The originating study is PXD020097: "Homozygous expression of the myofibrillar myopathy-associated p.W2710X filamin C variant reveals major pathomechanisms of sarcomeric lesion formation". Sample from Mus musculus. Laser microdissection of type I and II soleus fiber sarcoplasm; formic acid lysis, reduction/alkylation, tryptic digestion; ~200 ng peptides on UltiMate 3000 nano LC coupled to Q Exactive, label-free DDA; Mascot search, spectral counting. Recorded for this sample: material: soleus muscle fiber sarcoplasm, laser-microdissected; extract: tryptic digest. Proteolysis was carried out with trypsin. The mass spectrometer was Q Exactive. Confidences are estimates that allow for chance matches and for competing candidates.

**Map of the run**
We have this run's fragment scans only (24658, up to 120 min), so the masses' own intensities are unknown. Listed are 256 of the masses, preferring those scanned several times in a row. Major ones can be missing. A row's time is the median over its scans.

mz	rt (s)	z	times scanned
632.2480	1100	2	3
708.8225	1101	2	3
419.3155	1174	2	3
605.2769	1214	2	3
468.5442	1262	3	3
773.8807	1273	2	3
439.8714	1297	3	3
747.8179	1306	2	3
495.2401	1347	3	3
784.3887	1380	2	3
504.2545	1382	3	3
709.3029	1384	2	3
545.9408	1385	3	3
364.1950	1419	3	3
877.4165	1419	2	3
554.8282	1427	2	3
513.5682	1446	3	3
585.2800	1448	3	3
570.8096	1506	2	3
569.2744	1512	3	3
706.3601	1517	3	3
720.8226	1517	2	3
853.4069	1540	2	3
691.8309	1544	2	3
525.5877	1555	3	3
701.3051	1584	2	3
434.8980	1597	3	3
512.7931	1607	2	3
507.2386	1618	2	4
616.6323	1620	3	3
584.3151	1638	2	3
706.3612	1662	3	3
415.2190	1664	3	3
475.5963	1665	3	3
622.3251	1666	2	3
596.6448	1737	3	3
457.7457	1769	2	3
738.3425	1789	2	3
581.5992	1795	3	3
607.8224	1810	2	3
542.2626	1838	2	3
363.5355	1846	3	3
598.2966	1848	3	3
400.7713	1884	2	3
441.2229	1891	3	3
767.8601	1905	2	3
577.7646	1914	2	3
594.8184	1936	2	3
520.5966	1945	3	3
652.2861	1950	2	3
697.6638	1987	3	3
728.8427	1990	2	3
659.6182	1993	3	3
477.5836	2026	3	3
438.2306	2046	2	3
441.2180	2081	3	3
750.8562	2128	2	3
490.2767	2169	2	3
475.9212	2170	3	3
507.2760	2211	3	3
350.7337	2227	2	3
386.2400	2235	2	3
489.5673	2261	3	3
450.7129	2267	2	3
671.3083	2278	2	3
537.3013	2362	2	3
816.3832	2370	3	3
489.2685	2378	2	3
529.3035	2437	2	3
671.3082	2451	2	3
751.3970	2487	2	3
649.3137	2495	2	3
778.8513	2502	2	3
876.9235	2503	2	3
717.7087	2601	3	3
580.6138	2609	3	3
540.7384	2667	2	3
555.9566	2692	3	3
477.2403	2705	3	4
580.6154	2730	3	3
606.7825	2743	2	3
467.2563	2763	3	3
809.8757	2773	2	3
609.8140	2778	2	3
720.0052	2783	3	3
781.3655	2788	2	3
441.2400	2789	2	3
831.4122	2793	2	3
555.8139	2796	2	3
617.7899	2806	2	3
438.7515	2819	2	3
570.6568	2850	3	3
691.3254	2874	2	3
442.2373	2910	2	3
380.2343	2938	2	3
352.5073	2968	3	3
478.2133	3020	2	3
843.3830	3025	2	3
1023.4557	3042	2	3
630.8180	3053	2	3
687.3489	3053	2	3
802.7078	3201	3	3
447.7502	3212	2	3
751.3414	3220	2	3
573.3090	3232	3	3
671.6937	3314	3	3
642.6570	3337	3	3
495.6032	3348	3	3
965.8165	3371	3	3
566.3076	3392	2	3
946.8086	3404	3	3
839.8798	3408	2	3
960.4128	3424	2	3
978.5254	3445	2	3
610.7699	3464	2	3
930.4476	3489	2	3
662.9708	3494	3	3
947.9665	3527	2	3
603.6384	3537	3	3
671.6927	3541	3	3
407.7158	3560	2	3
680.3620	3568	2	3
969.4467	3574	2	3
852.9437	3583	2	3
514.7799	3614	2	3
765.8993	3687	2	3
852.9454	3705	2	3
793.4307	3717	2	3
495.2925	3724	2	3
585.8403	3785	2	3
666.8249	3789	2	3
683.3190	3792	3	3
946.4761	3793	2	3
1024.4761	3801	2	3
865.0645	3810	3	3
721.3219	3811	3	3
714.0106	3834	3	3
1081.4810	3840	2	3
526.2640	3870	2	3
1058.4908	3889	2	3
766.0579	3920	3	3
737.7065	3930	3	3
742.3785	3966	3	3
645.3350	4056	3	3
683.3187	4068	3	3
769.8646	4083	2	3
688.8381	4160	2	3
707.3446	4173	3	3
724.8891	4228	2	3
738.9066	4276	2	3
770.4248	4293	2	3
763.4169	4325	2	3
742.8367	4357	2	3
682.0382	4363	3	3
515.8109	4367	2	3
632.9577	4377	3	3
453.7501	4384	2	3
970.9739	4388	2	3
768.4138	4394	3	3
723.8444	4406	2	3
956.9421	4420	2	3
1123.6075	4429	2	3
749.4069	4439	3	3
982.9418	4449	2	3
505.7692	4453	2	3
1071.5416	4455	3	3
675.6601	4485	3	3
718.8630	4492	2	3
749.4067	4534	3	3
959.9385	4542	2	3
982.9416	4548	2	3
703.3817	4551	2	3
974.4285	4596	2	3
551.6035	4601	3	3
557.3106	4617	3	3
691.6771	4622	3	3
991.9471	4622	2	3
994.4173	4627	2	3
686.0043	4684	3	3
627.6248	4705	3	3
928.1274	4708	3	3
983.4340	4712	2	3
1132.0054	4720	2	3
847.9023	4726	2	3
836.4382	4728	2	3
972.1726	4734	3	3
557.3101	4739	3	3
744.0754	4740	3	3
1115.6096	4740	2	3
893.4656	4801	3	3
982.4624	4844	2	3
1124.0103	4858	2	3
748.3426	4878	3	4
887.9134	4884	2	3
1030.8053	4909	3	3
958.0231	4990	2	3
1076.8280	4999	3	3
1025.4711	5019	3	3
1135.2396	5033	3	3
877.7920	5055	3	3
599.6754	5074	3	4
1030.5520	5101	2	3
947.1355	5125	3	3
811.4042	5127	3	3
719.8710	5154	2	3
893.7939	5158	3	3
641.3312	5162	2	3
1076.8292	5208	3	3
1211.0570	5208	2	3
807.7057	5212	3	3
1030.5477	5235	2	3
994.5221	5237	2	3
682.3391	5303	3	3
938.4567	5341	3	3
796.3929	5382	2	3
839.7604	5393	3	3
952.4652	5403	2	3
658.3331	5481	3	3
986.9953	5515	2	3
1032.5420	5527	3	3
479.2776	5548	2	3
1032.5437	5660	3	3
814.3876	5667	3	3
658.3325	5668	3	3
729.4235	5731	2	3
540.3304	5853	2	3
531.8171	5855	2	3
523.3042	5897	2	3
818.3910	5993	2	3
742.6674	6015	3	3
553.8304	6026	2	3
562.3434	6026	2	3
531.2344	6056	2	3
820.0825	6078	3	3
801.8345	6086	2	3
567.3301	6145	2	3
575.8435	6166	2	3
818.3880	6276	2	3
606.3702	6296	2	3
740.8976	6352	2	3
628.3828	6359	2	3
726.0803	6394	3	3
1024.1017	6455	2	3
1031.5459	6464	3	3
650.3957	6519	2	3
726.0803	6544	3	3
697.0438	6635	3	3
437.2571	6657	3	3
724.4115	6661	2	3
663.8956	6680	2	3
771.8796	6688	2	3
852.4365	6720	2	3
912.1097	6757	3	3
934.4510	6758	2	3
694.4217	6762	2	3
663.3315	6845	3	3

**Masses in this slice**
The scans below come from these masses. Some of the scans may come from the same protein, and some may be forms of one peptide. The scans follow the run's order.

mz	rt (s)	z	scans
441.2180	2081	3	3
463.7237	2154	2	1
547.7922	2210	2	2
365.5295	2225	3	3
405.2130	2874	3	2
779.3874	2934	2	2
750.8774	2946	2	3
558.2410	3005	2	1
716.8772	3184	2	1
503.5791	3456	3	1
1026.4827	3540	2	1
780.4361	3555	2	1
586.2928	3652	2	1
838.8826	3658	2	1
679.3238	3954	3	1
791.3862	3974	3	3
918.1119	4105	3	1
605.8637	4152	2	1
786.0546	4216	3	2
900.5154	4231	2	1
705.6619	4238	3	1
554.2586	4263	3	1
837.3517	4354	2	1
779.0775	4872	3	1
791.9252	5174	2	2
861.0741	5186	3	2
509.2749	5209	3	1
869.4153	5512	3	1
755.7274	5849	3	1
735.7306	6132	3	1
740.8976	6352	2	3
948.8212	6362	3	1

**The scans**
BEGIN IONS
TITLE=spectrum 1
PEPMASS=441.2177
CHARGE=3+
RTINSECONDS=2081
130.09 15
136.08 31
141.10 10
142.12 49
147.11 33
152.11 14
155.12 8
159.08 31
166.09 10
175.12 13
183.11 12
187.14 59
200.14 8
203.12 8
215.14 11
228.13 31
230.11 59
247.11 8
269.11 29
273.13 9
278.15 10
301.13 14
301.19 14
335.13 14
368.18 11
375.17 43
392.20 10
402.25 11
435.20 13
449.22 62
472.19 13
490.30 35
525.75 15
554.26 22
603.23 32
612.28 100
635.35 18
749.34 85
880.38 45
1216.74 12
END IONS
Explained peaks:
y1 147.11
y2 278.15
y3 392.20
y4 449.22
y5 612.28
y6 749.34
y6(2+) 375.17
y7 880.38
y9(2+) 525.75
y10(2+) 554.26
b2 215.14
y1-NH3 130.09
a2 187.14
int(TG) 159.08
int(GAV) 228.13
int(TGA) 230.11
int(MH) 269.11
int(HY-CO) 273.13
int(HY) 301.13
int(YGN) 335.13
int(VMH) 368.18
int(HYGN) 472.19
Y immonium 136.08
Proposed peptide: LTGAVMHYGNMK - very high
From: Myosin-2 (Myh2, G3UW82) (or a close relative)

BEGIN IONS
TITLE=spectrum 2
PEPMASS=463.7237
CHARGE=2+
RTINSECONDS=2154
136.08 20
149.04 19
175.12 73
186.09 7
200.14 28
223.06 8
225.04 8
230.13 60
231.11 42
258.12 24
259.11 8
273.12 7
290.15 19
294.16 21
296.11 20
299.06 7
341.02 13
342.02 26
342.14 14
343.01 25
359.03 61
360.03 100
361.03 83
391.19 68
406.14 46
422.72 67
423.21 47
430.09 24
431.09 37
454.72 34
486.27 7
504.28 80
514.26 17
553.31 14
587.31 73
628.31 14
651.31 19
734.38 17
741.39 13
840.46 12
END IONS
Explained peaks:
y1 175.12
y2 290.15
y3 391.19
y4 504.28
y5 651.31
y2-NH3 273.12
y4-H2O 486.27
y5-CH4SO 587.31
y6-CH4SO 734.38
b2-H2O 258.12
b2-NH3 259.11
b3-NH3 406.14
prec-H2O(2+) 454.72
Proposed peptide: QFM[Oxidation]LTDR - very high
From: Myosin-2 (Myh2, G3UW82) (or a close relative)

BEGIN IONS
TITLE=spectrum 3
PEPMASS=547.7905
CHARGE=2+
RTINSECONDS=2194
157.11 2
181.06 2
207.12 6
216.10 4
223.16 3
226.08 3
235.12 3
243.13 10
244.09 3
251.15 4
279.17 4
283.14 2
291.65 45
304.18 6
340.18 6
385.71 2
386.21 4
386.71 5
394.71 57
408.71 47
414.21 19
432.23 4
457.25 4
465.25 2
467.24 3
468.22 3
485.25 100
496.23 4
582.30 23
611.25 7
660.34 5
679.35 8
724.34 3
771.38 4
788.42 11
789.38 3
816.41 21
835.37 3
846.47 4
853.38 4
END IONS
Explained peaks:
y2 279.17
b3 414.21
b4 485.25
b4(2+) 243.13
b5 582.30
b5(2+) 291.65
b6 679.35
b6(2+) 340.18
b7 816.41
b7(2+) 408.71
b8(2+) 465.25
b4-H2O 467.24
b4-NH3 468.22
b5-NH3(2+) 283.14
a3 386.21
a4 457.25
a7 788.42
int(PH-CO) 207.12
int(HI-CO) 223.16
int(PH) 235.12
int(HI) 251.15
Proposed peptide: RQEAPPHIF - very high
From: Myosin-2 (Myh2, G3UW82) (or a close relative)

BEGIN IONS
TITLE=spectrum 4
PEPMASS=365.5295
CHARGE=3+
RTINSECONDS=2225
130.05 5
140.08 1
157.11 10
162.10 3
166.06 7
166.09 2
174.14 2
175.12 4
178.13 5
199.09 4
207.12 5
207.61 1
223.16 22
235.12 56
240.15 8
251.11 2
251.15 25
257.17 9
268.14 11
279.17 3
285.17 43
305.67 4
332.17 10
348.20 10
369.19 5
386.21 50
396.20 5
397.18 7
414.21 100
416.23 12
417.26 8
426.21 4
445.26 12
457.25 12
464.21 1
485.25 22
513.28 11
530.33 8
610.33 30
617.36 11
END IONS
Same neutral mass as scan 3, in a different charge state. The peaks in common include scan 3's b3, b4 and y2.
Explained peaks:
y1 166.09
y2 279.17
y3 416.23
y4 513.28
y5 610.33
y5(2+) 305.67
b2 285.17
b3 414.21
b3(2+) 207.61
b4 485.25
b2-NH3 268.14
b3-H2O 396.20
b3-NH3 397.18
b3-NH3(2+) 199.09
a2 257.17
a3 386.21
a4 457.25
int(PH-CO) 207.12
int(HI-CO) 223.16
int(PH) 235.12
int(HI) 251.15
int(PPH) 332.17
int(PHI) 348.20
int(PPHI) 445.26
Proposed peptide: RQEAPPHIF - very high
From: Myosin-2 (Myh2, G3UW82) (or a close relative)

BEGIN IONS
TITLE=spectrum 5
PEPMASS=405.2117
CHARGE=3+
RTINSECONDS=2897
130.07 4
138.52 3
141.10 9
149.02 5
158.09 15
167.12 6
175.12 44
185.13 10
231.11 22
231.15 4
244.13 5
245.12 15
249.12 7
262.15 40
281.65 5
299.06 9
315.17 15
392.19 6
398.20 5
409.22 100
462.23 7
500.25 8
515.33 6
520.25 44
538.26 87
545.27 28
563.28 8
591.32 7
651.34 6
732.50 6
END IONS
Explained peaks:
y1 175.12
y2 262.15
y3 409.22
y4 538.26
y5 651.34
b2 315.17
b3 462.23
b4 563.28
y1-NH3 158.09
y2-NH3 245.12
y3-NH3 392.19
y4-H2O 520.25
b4-H2O 545.27
int(FT-H2O) 231.11
int(FT) 249.12
Proposed peptide: [Carbamidomethyl]-KEFTLEFSR - moderate
From: Sarcoplasmic/endoplasmic reticulum calcium ATPase 1 (Atp2a1, Q8R429) (or a close relative), if the peptide is right

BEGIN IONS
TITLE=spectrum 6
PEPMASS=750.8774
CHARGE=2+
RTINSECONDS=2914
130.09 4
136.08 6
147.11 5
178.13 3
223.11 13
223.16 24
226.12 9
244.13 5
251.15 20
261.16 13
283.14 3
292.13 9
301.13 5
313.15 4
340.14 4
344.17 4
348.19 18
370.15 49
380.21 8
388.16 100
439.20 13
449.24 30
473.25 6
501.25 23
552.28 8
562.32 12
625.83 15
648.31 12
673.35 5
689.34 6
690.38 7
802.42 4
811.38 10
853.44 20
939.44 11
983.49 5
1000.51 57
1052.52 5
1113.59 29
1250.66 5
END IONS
Explained peaks:
y1 147.11
y2 261.16
y3 348.19
y4 449.24
y5 562.32
y6 690.38
y7 853.44
y8 1000.51
y9 1113.59
y10 1250.66
y10(2+) 625.83
b3 388.16
b4 501.25
b5 648.31
b6 811.38
b7 939.44
b8 1052.52
y1-NH3 130.09
y2-NH3 244.13
y6-NH3 673.35
y8-NH3 983.49
b3-H2O 370.15
a2 223.11
a4 473.25
int(HI-CO) 223.16
int(HI) 251.15
int(YQ) 292.13
int(YH) 301.13
int(FYQ) 439.20
int(IFYQ) 552.28
Y immonium 136.08
Proposed peptide: SYHIFYQITSNK - very high
From: Myosin-2 (Myh2, G3UW82) (or a close relative)

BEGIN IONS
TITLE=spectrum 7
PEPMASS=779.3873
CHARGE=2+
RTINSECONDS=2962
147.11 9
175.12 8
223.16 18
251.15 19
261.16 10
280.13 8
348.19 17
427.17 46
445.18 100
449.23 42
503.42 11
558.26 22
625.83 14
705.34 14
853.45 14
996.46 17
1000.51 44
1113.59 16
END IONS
Compared with scan 6, this peptide measures about 57.02 Da heavier. Recurring here: that scan's y1, y2, y3, y4, y7, y8, y9 and y10(2+). Moved by the same mass: that scan's b3 to 445.18, b4 to 558.26, b5 to 705.34, b7 to 996.46.
Explained peaks:
y1 147.11
y2 261.16
y3 348.19
y4 449.23
y7 853.45
y8 1000.51
y9 1113.59
y10(2+) 625.83
b3 445.18
b4 558.26
b5 705.34
b7 996.46
b3-H2O 427.17
a2 280.13
int(HI-CO) 223.16
int(HI) 251.15
Proposed peptide: [Carbamidomethyl]-SYHIFYQITSNK - moderate
From: Myosin-2 (Myh2, G3UW82) (or a close relative), if the peptide is right

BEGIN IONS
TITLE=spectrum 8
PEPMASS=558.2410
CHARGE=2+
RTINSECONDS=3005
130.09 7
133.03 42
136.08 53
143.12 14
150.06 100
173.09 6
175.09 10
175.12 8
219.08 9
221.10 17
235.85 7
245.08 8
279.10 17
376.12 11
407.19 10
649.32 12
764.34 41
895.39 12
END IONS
Explained peaks:
y1 150.06
y2 221.10
b2 279.10
b3 407.19
b5 649.32
b6 764.34
b7 895.39
int(ED) 245.08
int(EDM) 376.12
Y immonium 136.08
Proposed peptide: YDKIEDMAM - very high
From: Myosin-2 (Myh2, G3UW82) (or a close relative)

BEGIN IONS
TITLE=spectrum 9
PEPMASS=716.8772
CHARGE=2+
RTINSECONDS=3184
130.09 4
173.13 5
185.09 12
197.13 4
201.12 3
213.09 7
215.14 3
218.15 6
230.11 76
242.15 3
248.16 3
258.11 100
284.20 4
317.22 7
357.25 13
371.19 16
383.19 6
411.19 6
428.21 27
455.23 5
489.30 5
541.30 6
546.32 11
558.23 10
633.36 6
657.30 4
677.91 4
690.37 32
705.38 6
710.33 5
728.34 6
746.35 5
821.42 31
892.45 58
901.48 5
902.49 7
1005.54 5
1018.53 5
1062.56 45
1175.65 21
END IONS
Explained peaks:
y2 218.15
y3 317.22
y5 489.30
y6 546.32
y7 633.36
y8 690.37
y9 821.42
y10 892.45
y11 1005.54
y12 1062.56
y13 1175.65
b2 258.11
b3 371.19
b4 428.21
b5 541.30
y1-NH3 130.09
y2-NH3 201.12
a2 230.11
int(GIA) 242.15
int(IGI) 284.20
Proposed peptide: [Carbamidomethyl]-AEIGIAMGSGTAVAK - low / AE[Carbamidomethyl]IGIAMGSGTAVAK - very low
These differ only in where the modification sits.
From: Sarcoplasmic/endoplasmic reticulum calcium ATPase 1 (Atp2a1, Q8R429) (or a close relative), if the peptide is right

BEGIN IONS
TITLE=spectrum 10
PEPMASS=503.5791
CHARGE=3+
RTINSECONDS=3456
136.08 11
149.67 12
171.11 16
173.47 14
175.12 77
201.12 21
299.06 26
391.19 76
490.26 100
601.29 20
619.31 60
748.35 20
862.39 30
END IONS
Explained peaks:
y1 175.12
y3 391.19
y4 490.26
y5 619.31
y6 748.35
y7 862.39
b2 171.11
y5-H2O 601.29
int(VT) 201.12
Proposed peptide: IGIFSENEEVTDR - very high
From: Sarcoplasmic/endoplasmic reticulum calcium ATPase 1 (Atp2a1, Q8R429)

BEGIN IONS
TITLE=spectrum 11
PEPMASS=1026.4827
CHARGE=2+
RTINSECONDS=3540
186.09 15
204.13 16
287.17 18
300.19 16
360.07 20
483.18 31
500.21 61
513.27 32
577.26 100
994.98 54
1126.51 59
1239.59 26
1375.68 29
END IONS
Explained peaks:
y2 204.13
y5 577.26
y9 1126.51
y10 1239.59
b2 186.09
b5 500.21
y3-CH4SO 287.17
y5-CH4SO 513.27
y12-CH4SO 1375.68
b5-NH3 483.18
Proposed peptide: NAENAIEALKEYEPEM[Oxidation]GK - high
From: Sarcoplasmic/endoplasmic reticulum calcium ATPase 1 (Atp2a1, Q8R429) (or a close relative)

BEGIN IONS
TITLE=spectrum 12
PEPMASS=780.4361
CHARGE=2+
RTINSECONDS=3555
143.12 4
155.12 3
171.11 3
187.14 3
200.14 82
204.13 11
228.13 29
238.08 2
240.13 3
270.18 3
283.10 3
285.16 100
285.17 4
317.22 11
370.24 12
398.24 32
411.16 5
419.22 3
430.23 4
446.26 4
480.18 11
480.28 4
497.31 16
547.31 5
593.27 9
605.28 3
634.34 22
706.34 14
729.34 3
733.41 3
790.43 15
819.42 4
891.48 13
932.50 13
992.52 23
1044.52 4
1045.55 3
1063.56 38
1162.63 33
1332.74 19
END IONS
Explained peaks:
y2 204.13
y3 317.22
y4 446.26
y5 547.31
y6 634.34
y7 733.41
y8 790.43
y9 891.48
y10 992.52
y11 1063.56
y12 1162.63
y14 1332.74
b2 228.13
b3 285.16
b4 398.24
b5 497.31
y11-H2O 1045.55
a2 200.14
a4 370.24
int(GI-CO) 143.12
int(GI) 171.11
int(VGI) 270.18
Proposed peptide: [Carbamidomethyl]-AVGIVATTGVSTEIGK - moderate
From: Sarcoplasmic/endoplasmic reticulum calcium ATPase 1 (Atp2a1, Q8R429), if the peptide is right

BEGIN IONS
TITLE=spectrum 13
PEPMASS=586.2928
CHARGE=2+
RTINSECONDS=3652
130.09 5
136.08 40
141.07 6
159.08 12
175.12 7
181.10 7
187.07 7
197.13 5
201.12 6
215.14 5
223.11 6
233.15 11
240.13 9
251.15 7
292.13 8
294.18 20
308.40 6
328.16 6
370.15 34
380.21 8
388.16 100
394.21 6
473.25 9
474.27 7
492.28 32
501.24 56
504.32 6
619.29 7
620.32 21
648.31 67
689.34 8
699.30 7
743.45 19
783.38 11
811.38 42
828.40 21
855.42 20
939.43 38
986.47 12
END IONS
Compared with scan 6, this peptide measures about 329.17 Da lighter. Recurring here: that scan's b3, b4, b5, b6 and b7. Shifted by that mass: that scan's y5 to 233.15 (y2 here).
Explained peaks:
y2 233.15
b3 388.16
b4 501.24
b5 648.31
b6 811.38
b7 939.43
y2-H2O 215.14
b3-H2O 370.15
a2 223.11
a4 473.25
a5 620.32
a6 783.38
int(HI) 251.15
int(YQ) 292.13
Y immonium 136.08
Proposed peptide: SYHIFYQIT - very high
From: Myosin-2 (Myh2, G3UW82) (or a close relative)

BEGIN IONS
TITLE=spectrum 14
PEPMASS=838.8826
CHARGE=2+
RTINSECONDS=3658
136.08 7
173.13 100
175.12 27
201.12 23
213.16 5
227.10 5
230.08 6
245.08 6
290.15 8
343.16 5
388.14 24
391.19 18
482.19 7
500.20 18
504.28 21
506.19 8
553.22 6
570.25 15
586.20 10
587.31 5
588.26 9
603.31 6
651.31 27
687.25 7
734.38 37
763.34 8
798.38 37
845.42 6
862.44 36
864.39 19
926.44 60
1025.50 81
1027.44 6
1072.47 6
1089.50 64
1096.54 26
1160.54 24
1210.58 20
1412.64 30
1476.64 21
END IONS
Compared with scan 2, the neutral mass is about 750.32 Da heavier. The peaks in common include that scan's y1, y2, y3, y4 and y5.
Explained peaks:
y1 175.12
y2 290.15
y3 391.19
y4 504.28
y5 651.31
y6 798.38
y7 926.44
y8 1089.50
y9 1160.54
y12 1476.64
b2 201.12
b6 588.26
y5-CH4SO 587.31
y6-CH4SO 734.38
y7-CH4SO 862.44
y8-CH4SO 1025.50
y8-NH3 1072.47
y9-CH4SO 1096.54
y10-CH4SO 1210.58
y12-CH4SO 1412.64
b5-NH3 500.20
b6-H2O 570.25
a2 173.13
int(DN) 230.08
int(SDNA) 388.14
Y immonium 136.08
Proposed peptide: SISDNAYQFM[Oxidation]LTDR - very high
From: Myosin-2 (Myh2, G3UW82) (or a close relative)

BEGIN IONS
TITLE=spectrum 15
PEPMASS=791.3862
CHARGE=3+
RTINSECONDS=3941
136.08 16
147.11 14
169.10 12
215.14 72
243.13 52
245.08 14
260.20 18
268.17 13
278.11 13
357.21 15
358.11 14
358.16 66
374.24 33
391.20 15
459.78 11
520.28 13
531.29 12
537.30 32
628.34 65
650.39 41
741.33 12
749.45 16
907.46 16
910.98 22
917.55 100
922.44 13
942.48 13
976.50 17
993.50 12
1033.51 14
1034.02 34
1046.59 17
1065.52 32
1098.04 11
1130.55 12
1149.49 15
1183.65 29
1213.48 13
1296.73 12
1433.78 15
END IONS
Explained peaks:
y1 147.11
y2 260.20
y3 374.24
y4 537.30
y5 650.39
y6 749.45
y8 917.55
y9 1046.59
y10 1183.65
y11 1296.73
y12 1433.78
y16(2+) 942.48
y18(2+) 1065.52
b2 243.13
b3 358.16
y3-NH3 357.21
y4-NH3 520.28
y18-CH4SO(2+) 1033.51
a2 215.14
int(PA) 169.10
int(ED) 245.08
int(PAV) 268.17
int(YN) 278.11
int(LYN) 391.20
Y immonium 136.08
y18-CH4SO(2+) isotope 1034.02
Proposed peptide: IEDMAM[Oxidation]MTHLHEPAVLYNLK - low / IEDMAMM[Oxidation]THLHEPAVLYNLK - very low
These differ only in where the modification sits.
From: Myosin-2 (Myh2, G3UW82) (or a close relative)

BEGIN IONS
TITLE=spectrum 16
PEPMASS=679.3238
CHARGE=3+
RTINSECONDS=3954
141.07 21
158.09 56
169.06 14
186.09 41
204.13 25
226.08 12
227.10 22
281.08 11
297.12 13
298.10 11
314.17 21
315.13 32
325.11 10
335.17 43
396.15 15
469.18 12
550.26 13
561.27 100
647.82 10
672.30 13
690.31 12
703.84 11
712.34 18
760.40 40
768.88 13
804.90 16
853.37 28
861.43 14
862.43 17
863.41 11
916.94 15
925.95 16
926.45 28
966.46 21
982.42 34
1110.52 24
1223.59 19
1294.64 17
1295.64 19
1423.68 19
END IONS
Compared with scan 11, the neutral mass is about 16.00 Da lighter. Shared peaks include that scan's b2 and y2. Shifted by that mass: scan 11's y5 to 561.27, y9 to 1110.52, y10 to 1223.59.
Explained peaks:
y2 204.13
y3 335.17
y5 561.27
y6 690.31
y7 853.37
y8 982.42
y9 1110.52
y10 1223.59
y11 1294.64
y11(2+) 647.82
y12 1423.68
y12(2+) 712.34
y13(2+) 768.88
y15(2+) 861.43
y16(2+) 925.95
b2 186.09
b3 315.13
b9 926.45
y6-H2O 672.30
b2-NH3 169.06
b3-H2O 297.12
b3-NH3 298.10
a2 158.09
int(EP) 227.10
int(AIE) 314.17
y11 isotope 1295.64
Proposed peptide: NAENAIEALKEYEPEMGK - very high
From: Sarcoplasmic/endoplasmic reticulum calcium ATPase 1 (Atp2a1, Q8R429) (or a close relative)

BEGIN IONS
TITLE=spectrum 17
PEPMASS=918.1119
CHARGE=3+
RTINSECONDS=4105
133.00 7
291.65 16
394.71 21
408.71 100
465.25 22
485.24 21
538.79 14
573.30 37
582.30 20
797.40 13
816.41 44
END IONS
Relative to scan 3, this peptide measures about 1657.75 Da heavier. The peaks in common include that scan's b4, b5, b5(2+), b7, b7(2+) and b8(2+).
Explained peaks:
b4 485.24
b5 582.30
b5(2+) 291.65
b7 816.41
b7(2+) 408.71
b8(2+) 465.25
b9(2+) 538.79
b10-H2O(2+) 573.30
Proposed peptide: RQEAPPHIFSISDNAYQFM[Oxidation]LTDR - low
From: Myosin-2 (Myh2, G3UW82) (or a close relative), if the peptide is right

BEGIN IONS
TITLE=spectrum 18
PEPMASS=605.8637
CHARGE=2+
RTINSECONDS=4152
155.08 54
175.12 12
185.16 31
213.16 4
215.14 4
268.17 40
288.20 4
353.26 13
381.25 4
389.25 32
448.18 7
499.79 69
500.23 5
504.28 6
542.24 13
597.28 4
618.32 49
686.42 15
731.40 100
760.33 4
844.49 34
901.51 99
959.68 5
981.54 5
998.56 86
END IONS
Explained peaks:
y1 175.12
y2 288.20
y3 389.25
y4 504.28
y5 618.32
y6 731.40
y7 844.49
y8 901.51
y9 998.56
y9(2+) 499.79
b2 213.16
y9-NH3 981.54
a2 185.16
int(PG) 155.08
int(TL) 215.14
int(LPG) 268.17
int(LPGI) 381.25
Proposed peptide: VLPGILNDTLR - very high
From: Kelch-like protein 40 (Klhl40, Q9D783)

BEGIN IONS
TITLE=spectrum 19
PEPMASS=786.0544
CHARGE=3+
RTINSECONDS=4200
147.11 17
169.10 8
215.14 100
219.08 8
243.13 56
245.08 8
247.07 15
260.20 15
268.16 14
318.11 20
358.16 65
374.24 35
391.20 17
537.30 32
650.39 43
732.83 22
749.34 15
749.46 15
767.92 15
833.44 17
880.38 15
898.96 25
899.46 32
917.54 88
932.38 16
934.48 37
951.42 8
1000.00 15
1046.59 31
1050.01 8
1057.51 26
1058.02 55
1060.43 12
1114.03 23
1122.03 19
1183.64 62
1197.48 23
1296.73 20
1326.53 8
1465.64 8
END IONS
Explained peaks:
y1 147.11
y2 260.20
y3 374.24
y4 537.30
y5 650.39
y6 749.46
y8 917.54
y9 1046.59
y10 1183.64
y11 1296.73
y13(2+) 767.92
y14(2+) 833.44
y15(2+) 898.96
y16(2+) 934.48
y17(2+) 1000.00
y18(2+) 1057.51
y19(2+) 1122.03
b2 243.13
b3 358.16
b9 1060.43
a2 215.14
int(PA) 169.10
int(DM-CO) 219.08
int(ED) 245.08
int(DM) 247.07
int(PAV) 268.16
int(DMA) 318.11
int(LYN) 391.20
y15(2+) isotope 899.46
y18(2+) isotope 1058.02
Proposed peptide: IEDMAMMTHLHEPAVLYNLK - very high
From: Myosin-2 (Myh2, G3UW82) (or a close relative)

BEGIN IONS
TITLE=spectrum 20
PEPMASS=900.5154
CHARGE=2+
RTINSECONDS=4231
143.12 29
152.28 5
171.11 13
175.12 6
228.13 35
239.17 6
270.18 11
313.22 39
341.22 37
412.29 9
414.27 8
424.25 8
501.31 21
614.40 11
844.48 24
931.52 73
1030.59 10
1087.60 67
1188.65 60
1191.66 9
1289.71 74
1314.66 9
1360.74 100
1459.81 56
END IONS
Explained peaks:
y1 175.12
y4 501.31
y5 614.40
y7 844.48
y8 931.52
y9 1030.59
y10 1087.60
y11 1188.65
y12 1289.71
y13 1360.74
y14 1459.81
b2 171.11
b3 228.13
b4 341.22
a2 143.12
a4 313.22
int(K[Formyl]I) 270.18
Proposed peptide: AVGIVATTGVSTEIGK[Formyl]IR - high
From: Sarcoplasmic/endoplasmic reticulum calcium ATPase 1 (Atp2a1, Q8R429)

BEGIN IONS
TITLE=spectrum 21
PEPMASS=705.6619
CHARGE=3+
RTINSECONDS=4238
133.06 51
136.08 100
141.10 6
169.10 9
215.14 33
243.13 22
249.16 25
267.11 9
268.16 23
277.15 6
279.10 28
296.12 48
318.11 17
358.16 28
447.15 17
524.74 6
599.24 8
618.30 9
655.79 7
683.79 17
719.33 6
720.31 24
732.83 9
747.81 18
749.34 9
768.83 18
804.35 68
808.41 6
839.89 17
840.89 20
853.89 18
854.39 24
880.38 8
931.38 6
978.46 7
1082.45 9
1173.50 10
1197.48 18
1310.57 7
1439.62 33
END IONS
Compared with scan 19, this peptide measures about 241.18 Da lighter. Shared peaks include scan 19's b2 and b3. Shifted by that mass: that scan's y3 to 133.06 (y1 here), y4 to 296.12 (y2 here).
Explained peaks:
y1 133.06
y2 296.12
b2 243.13
b3 358.16
b10 1173.50
b11 1310.57
b11(2+) 655.79
b12 1439.62
b12(2+) 720.31
b13(2+) 768.83
b14(2+) 804.35
b15(2+) 853.89
y2-NH3 279.10
a2 215.14
int(PA-CO) 141.10
int(PA) 169.10
int(LY-CO) 249.16
int(HE) 267.11
int(PAV) 268.16
int(LY) 277.15
int(DMA) 318.11
int(EDMA) 447.15
Y immonium 136.08
b15(2+) isotope 854.39
Proposed peptide: IEDMAMMTHLHEPAVLYN - very high
From: Myosin-2 (Myh2, G3UW82) (or a close relative)

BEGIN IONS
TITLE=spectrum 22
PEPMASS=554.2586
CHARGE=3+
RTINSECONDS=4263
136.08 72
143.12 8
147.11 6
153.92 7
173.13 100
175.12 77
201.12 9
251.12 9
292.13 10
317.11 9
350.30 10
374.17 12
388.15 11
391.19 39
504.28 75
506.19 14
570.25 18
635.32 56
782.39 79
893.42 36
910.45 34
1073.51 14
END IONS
Relative to scan 14, the neutral mass is about 16.00 Da lighter. The peaks in common include that scan's b2, y1, y3 and y4. Moved by the same mass: that scan's y5 to 635.32, y6 to 782.39, y7 to 910.45, y8 to 1073.51.
Explained peaks:
y1 175.12
y3 391.19
y4 504.28
y5 635.32
y6 782.39
y7 910.45
y8 1073.51
b2 201.12
y3-NH3 374.17
y7-NH3 893.42
b6-H2O 570.25
a2 173.13
int(YQ) 292.13
int(SDN) 317.11
int(SDNA) 388.15
Y immonium 136.08
Proposed peptide: SISDNAYQFMLTDR - very high
From: Myosin-2 (Myh2, G3UW82) (or a close relative)

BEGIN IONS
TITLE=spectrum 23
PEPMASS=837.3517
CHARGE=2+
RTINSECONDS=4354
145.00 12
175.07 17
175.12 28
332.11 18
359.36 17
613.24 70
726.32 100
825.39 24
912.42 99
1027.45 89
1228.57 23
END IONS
Explained peaks:
y1 175.12
y4 613.24
y5 726.32
y6 825.39
y7 912.42
y8 1027.45
b3 332.11
a2 175.07
Proposed peptide: DSEDSLDSVLC[Carbamidomethyl]YDR - very high
From: Kelch-like protein 40 (Klhl40, Q9D783)

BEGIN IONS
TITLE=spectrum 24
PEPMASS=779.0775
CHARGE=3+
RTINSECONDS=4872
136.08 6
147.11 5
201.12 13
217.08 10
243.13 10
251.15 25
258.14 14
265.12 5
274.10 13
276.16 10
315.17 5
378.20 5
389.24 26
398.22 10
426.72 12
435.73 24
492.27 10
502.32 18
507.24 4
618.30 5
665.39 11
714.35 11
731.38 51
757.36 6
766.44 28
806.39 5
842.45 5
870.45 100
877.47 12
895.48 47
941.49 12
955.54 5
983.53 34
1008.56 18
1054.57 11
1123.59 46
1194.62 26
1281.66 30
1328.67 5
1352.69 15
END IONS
Explained peaks:
y1 147.11
y2 276.16
y3 389.24
y4 502.32
y5 665.39
y6 766.44
y7 895.48
y8 1008.56
y9 1123.59
y10 1194.62
y11 1281.66
y12 1352.69
b2 251.15
b3 398.22
b7 714.35
b8 870.45
b8(2+) 435.73
b9 983.53
b9(2+) 492.27
b10 1054.57
y2-H2O 258.14
y7-H2O 877.47
b8-H2O(2+) 426.72
a8 842.45
a9 955.54
int(IE) 243.13
int(TY) 265.12
int(SAD) 274.10
int(TGK[Formyl]) 315.17
int(TYL) 378.20
Y immonium 136.08
Proposed peptide: IHFGTTGK[Formyl]LASADIETYLLEK - high
From: Myosin-2 (Myh2, G3UW82) (or a close relative)

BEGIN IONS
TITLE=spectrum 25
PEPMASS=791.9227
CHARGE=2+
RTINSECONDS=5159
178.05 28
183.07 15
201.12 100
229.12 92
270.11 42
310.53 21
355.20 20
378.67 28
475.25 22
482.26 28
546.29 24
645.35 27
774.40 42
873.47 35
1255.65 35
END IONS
Explained peaks:
y4 475.25
y5 546.29
y6 645.35
y7 774.40
y8 873.47
y12 1255.65
b2 229.12
b5 482.26
a2 201.12
int(PGD) 270.11
Proposed peptide: DIVPGDIVEVAVGD[Carbamidomethyl]K - moderate
From: Sarcoplasmic/endoplasmic reticulum calcium ATPase 1 (Atp2a1, Q8R429) (or a close relative), if the peptide is right

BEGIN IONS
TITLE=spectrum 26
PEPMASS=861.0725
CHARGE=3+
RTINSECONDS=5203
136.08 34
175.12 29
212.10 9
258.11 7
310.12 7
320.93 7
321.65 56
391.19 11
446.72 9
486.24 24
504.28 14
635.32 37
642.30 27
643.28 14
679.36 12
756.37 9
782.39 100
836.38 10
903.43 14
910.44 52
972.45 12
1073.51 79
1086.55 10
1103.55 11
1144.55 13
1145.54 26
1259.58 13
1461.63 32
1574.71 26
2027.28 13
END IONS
Against scan 22, the neutral mass is about 920.44 Da heavier. Recurring here: scan 22's y1, y3, y4, y5, y6, y7 and y8.
Explained peaks:
y1 175.12
y3 391.19
y4 504.28
y5 635.32
y6 782.39
y7 910.44
y8 1073.51
y9 1144.55
y10 1259.58
y12 1461.63
y13 1574.71
b2 258.11
b15(2+) 836.38
y7-H2O(2+) 446.72
b6-H2O 642.30
b6-NH3 643.28
b6-H2O(2+) 321.65
b7-NH3 756.37
b8-NH3 903.43
b10-NH3 1103.55
int(PPHIFS) 679.36
Y immonium 136.08
Proposed peptide: QEAPPHIFSISDN[Deamidated]AYQFMLTDR - very high
From: Myosin-2 (Myh2, G3UW82) (or a close relative)

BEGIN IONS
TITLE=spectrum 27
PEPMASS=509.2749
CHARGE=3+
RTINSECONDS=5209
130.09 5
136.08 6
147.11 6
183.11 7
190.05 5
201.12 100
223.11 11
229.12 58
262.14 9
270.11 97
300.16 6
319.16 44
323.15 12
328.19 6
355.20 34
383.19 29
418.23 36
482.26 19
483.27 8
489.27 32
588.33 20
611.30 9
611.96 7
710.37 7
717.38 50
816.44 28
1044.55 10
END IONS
Explained peaks:
y1 147.11
y2 262.14
y3 319.16
y4 418.23
y5 489.27
y6 588.33
y7 717.38
y8 816.44
y10 1044.55
b2 229.12
b3 328.19
b5 482.26
b7 710.37
y1-NH3 130.09
a2 201.12
int(PGD) 270.11
int(EVA) 300.16
int(PGDI) 383.19
int(PGDIVE) 611.30
Proposed peptide: DIVPGDIVEVAVGDK - very high
From: Sarcoplasmic/endoplasmic reticulum calcium ATPase 1 (Atp2a1, Q8R429) (or a close relative)

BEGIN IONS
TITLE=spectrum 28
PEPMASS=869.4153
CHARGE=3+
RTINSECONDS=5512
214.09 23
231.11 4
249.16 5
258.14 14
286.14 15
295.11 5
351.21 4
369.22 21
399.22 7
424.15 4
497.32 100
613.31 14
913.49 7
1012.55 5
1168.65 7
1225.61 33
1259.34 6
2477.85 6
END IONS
Explained peaks:
y4 497.32
y4(2+) 249.16
y8 913.49
y9 1012.55
y11 1168.65
b2 295.11
b3 424.15
b2-CH4SO 231.11
int(PPR) 351.21
Proposed peptide: FM[Oxidation]EYEM[Oxidation]DLTFVGVVGMLDPPRK - high
From: Sarcoplasmic/endoplasmic reticulum calcium ATPase 1 (Atp2a1, Q8R429)

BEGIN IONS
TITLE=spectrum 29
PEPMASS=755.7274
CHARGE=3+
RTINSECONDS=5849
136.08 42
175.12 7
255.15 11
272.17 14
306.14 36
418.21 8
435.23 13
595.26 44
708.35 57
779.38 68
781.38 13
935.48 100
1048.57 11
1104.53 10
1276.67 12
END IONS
Explained peaks:
y1 175.12
y2 272.17
y3 435.23
y4 595.26
y5 708.35
y6 779.38
y7 935.48
y8 1048.57
y10 1276.67
b3 306.14
b11 1104.53
y2-NH3 255.15
y3-NH3 418.21
Y immonium 136.08
Proposed peptide: AAYLQGLNSADLLK[Formyl]ALC[Carbamidomethyl]YPR - high
From: Myosin-2 (Myh2, G3UW82)

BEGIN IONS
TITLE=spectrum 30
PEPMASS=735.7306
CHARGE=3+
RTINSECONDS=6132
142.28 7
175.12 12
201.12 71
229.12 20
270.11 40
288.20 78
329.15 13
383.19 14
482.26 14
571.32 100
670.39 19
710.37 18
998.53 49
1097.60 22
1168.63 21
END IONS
Explained peaks:
y1 175.12
y2 288.20
y5 571.32
y6 670.39
y9 998.53
y10 1097.60
y11 1168.63
b2 229.12
b5 482.26
b7 710.37
a2 201.12
int(PGD) 270.11
int(GDK[Formyl]) 329.15
int(PGDI) 383.19
Proposed peptide: DIVPGDIVEVAVGDK[Formyl]VPADIR - low / DIVPGDIVEVAVGDK[Formyl]VPADLR - low
The I/L forms fit the peaks equally well.
From: Sarcoplasmic/endoplasmic reticulum calcium ATPase 1 (Atp2a1, Q8R429) (or a close relative)

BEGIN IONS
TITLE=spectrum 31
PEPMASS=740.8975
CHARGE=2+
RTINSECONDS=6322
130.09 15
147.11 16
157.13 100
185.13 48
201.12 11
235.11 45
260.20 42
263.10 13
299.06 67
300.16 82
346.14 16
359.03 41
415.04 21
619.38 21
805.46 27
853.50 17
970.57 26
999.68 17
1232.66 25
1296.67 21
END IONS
Explained peaks:
y1 147.11
y2 260.20
y5 619.38
y6 805.46
y10 1296.67
b2 185.13
b3 300.16
y1-NH3 130.09
y8-CH4SO 970.57
y10-CH4SO 1232.66
a2 157.13
int(DF-CO) 235.11
int(DF) 263.10
Proposed peptide: ALDFTQWLM[Oxidation]VLK - very high
From: Sarcoplasmic/endoplasmic reticulum calcium ATPase 1 (Atp2a1, Q8R429)

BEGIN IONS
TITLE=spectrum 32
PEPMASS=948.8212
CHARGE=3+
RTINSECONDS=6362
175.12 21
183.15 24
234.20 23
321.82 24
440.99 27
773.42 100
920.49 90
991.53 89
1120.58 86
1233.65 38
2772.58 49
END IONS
Explained peaks:
y1 175.12
y7 773.42
y8 920.49
y9 991.53
y10 1120.58
y11 1233.65
Proposed peptide: MQGTLEDQIISANPLLEAFGNAK[Formyl]TVR - low
From: Myosin-2 (Myh2, G3UW82) (or a close relative), if the peptide is right

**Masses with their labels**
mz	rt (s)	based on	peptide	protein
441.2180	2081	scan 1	LTGAVMHYGNMK	Myh2 (or a close relative)
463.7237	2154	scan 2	QFM[Oxidation]LTDR	Myh2 (or a close relative)
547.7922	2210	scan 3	RQEAPPHIF	Myh2 (or a close relative)
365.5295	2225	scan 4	RQEAPPHIF	Myh2 (or a close relative)
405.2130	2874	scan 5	[Carbamidomethyl]-KEFTLEFSR (uncertain)	Atp2a1 (or a close relative), if the peptide is right
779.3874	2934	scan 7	[Carbamidomethyl]-SYHIFYQITSNK (uncertain)	Myh2 (or a close relative), if the peptide is right
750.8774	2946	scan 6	SYHIFYQITSNK	Myh2 (or a close relative)
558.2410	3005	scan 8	YDKIEDMAM	Myh2 (or a close relative)
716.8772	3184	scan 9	[Carbamidomethyl]-AEIGIAMGSGTAVAK (uncertain)	Atp2a1 (or a close relative), if the peptide is right
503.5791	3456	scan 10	IGIFSENEEVTDR	Atp2a1
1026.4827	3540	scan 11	NAENAIEALKEYEPEM[Oxidation]GK	Atp2a1 (or a close relative)
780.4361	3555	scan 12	[Carbamidomethyl]-AVGIVATTGVSTEIGK (uncertain)	Atp2a1, if the peptide is right
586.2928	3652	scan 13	SYHIFYQIT	Myh2 (or a close relative)
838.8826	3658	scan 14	SISDNAYQFM[Oxidation]LTDR	Myh2 (or a close relative)
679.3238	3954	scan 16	NAENAIEALKEYEPEMGK	Atp2a1 (or a close relative)
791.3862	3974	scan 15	IEDMAM[Oxidation]MTHLHEPAVLYNLK (site uncertain)	Myh2 (or a close relative)
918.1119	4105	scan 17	RQEAPPHIFSISDNAYQFM[Oxidation]LTDR (uncertain)	Myh2 (or a close relative), if the peptide is right
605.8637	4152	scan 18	VLPGILNDTLR	Klhl40
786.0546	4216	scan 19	IEDMAMMTHLHEPAVLYNLK	Myh2 (or a close relative)
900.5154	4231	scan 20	AVGIVATTGVSTEIGK[Formyl]IR	Atp2a1
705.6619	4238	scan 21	IEDMAMMTHLHEPAVLYN	Myh2 (or a close relative)
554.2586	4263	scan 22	SISDNAYQFMLTDR	Myh2 (or a close relative)
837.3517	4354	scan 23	DSEDSLDSVLC[Carbamidomethyl]YDR	Klhl40
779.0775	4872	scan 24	IHFGTTGK[Formyl]LASADIETYLLEK	Myh2 (or a close relative)
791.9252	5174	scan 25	DIVPGDIVEVAVGD[Carbamidomethyl]K (uncertain)	Atp2a1 (or a close relative), if the peptide is right
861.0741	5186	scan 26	QEAPPHIFSISDN[Deamidated]AYQFMLTDR	Myh2 (or a close relative)
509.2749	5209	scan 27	DIVPGDIVEVAVGDK	Atp2a1 (or a close relative)
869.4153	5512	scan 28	FM[Oxidation]EYEM[Oxidation]DLTFVGVVGMLDPPRK	Atp2a1
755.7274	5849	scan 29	AAYLQGLNSADLLK[Formyl]ALC[Carbamidomethyl]YPR	Myh2
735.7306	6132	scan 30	DIVPGDIVEVAVGDK[Formyl]VPADIR (I or L uncertain)	Atp2a1 (or a close relative)
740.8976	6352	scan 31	ALDFTQWLM[Oxidation]VLK	Atp2a1
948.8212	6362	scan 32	MQGTLEDQIISANPLLEAFGNAK[Formyl]TVR (only a guess)	Myh2 (or a close relative), if the peptide is right

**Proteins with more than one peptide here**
- Scans 1, 2, 3, 4, 6, 8, 13, 14, 15, 19, 21, 22, 24, 26 and 29: 12 peptides of Myosin-2 (Myh2, G3UW82). These scans cover residues 85-107, 148-170, 253-273, 285-296, 355-366 and 387-406 of its 1942 residues. 11 of the peptides could also come from a close relative. Scans 7, 17 and 32 may belong here too.
- Scans 10, 11, 16, 20, 27, 28, 30 and 31: 7 peptides of Sarcoplasmic/endoplasmic reticulum calcium ATPase 1 (Atp2a1, Q8R429). These scans cover residues 111-128, 144-164, 219-236, 584-605, 639-651 and 961-972 of its 994 residues. 3 of the peptides could also come from a close relative. Scans 5, 9, 12 and 25 may belong here too.
- Scans 18 and 23: 2 peptides of Kelch-like protein 40 (Klhl40, Q9D783). These scans cover residues 301-311 and 424-437 of its 621 residues.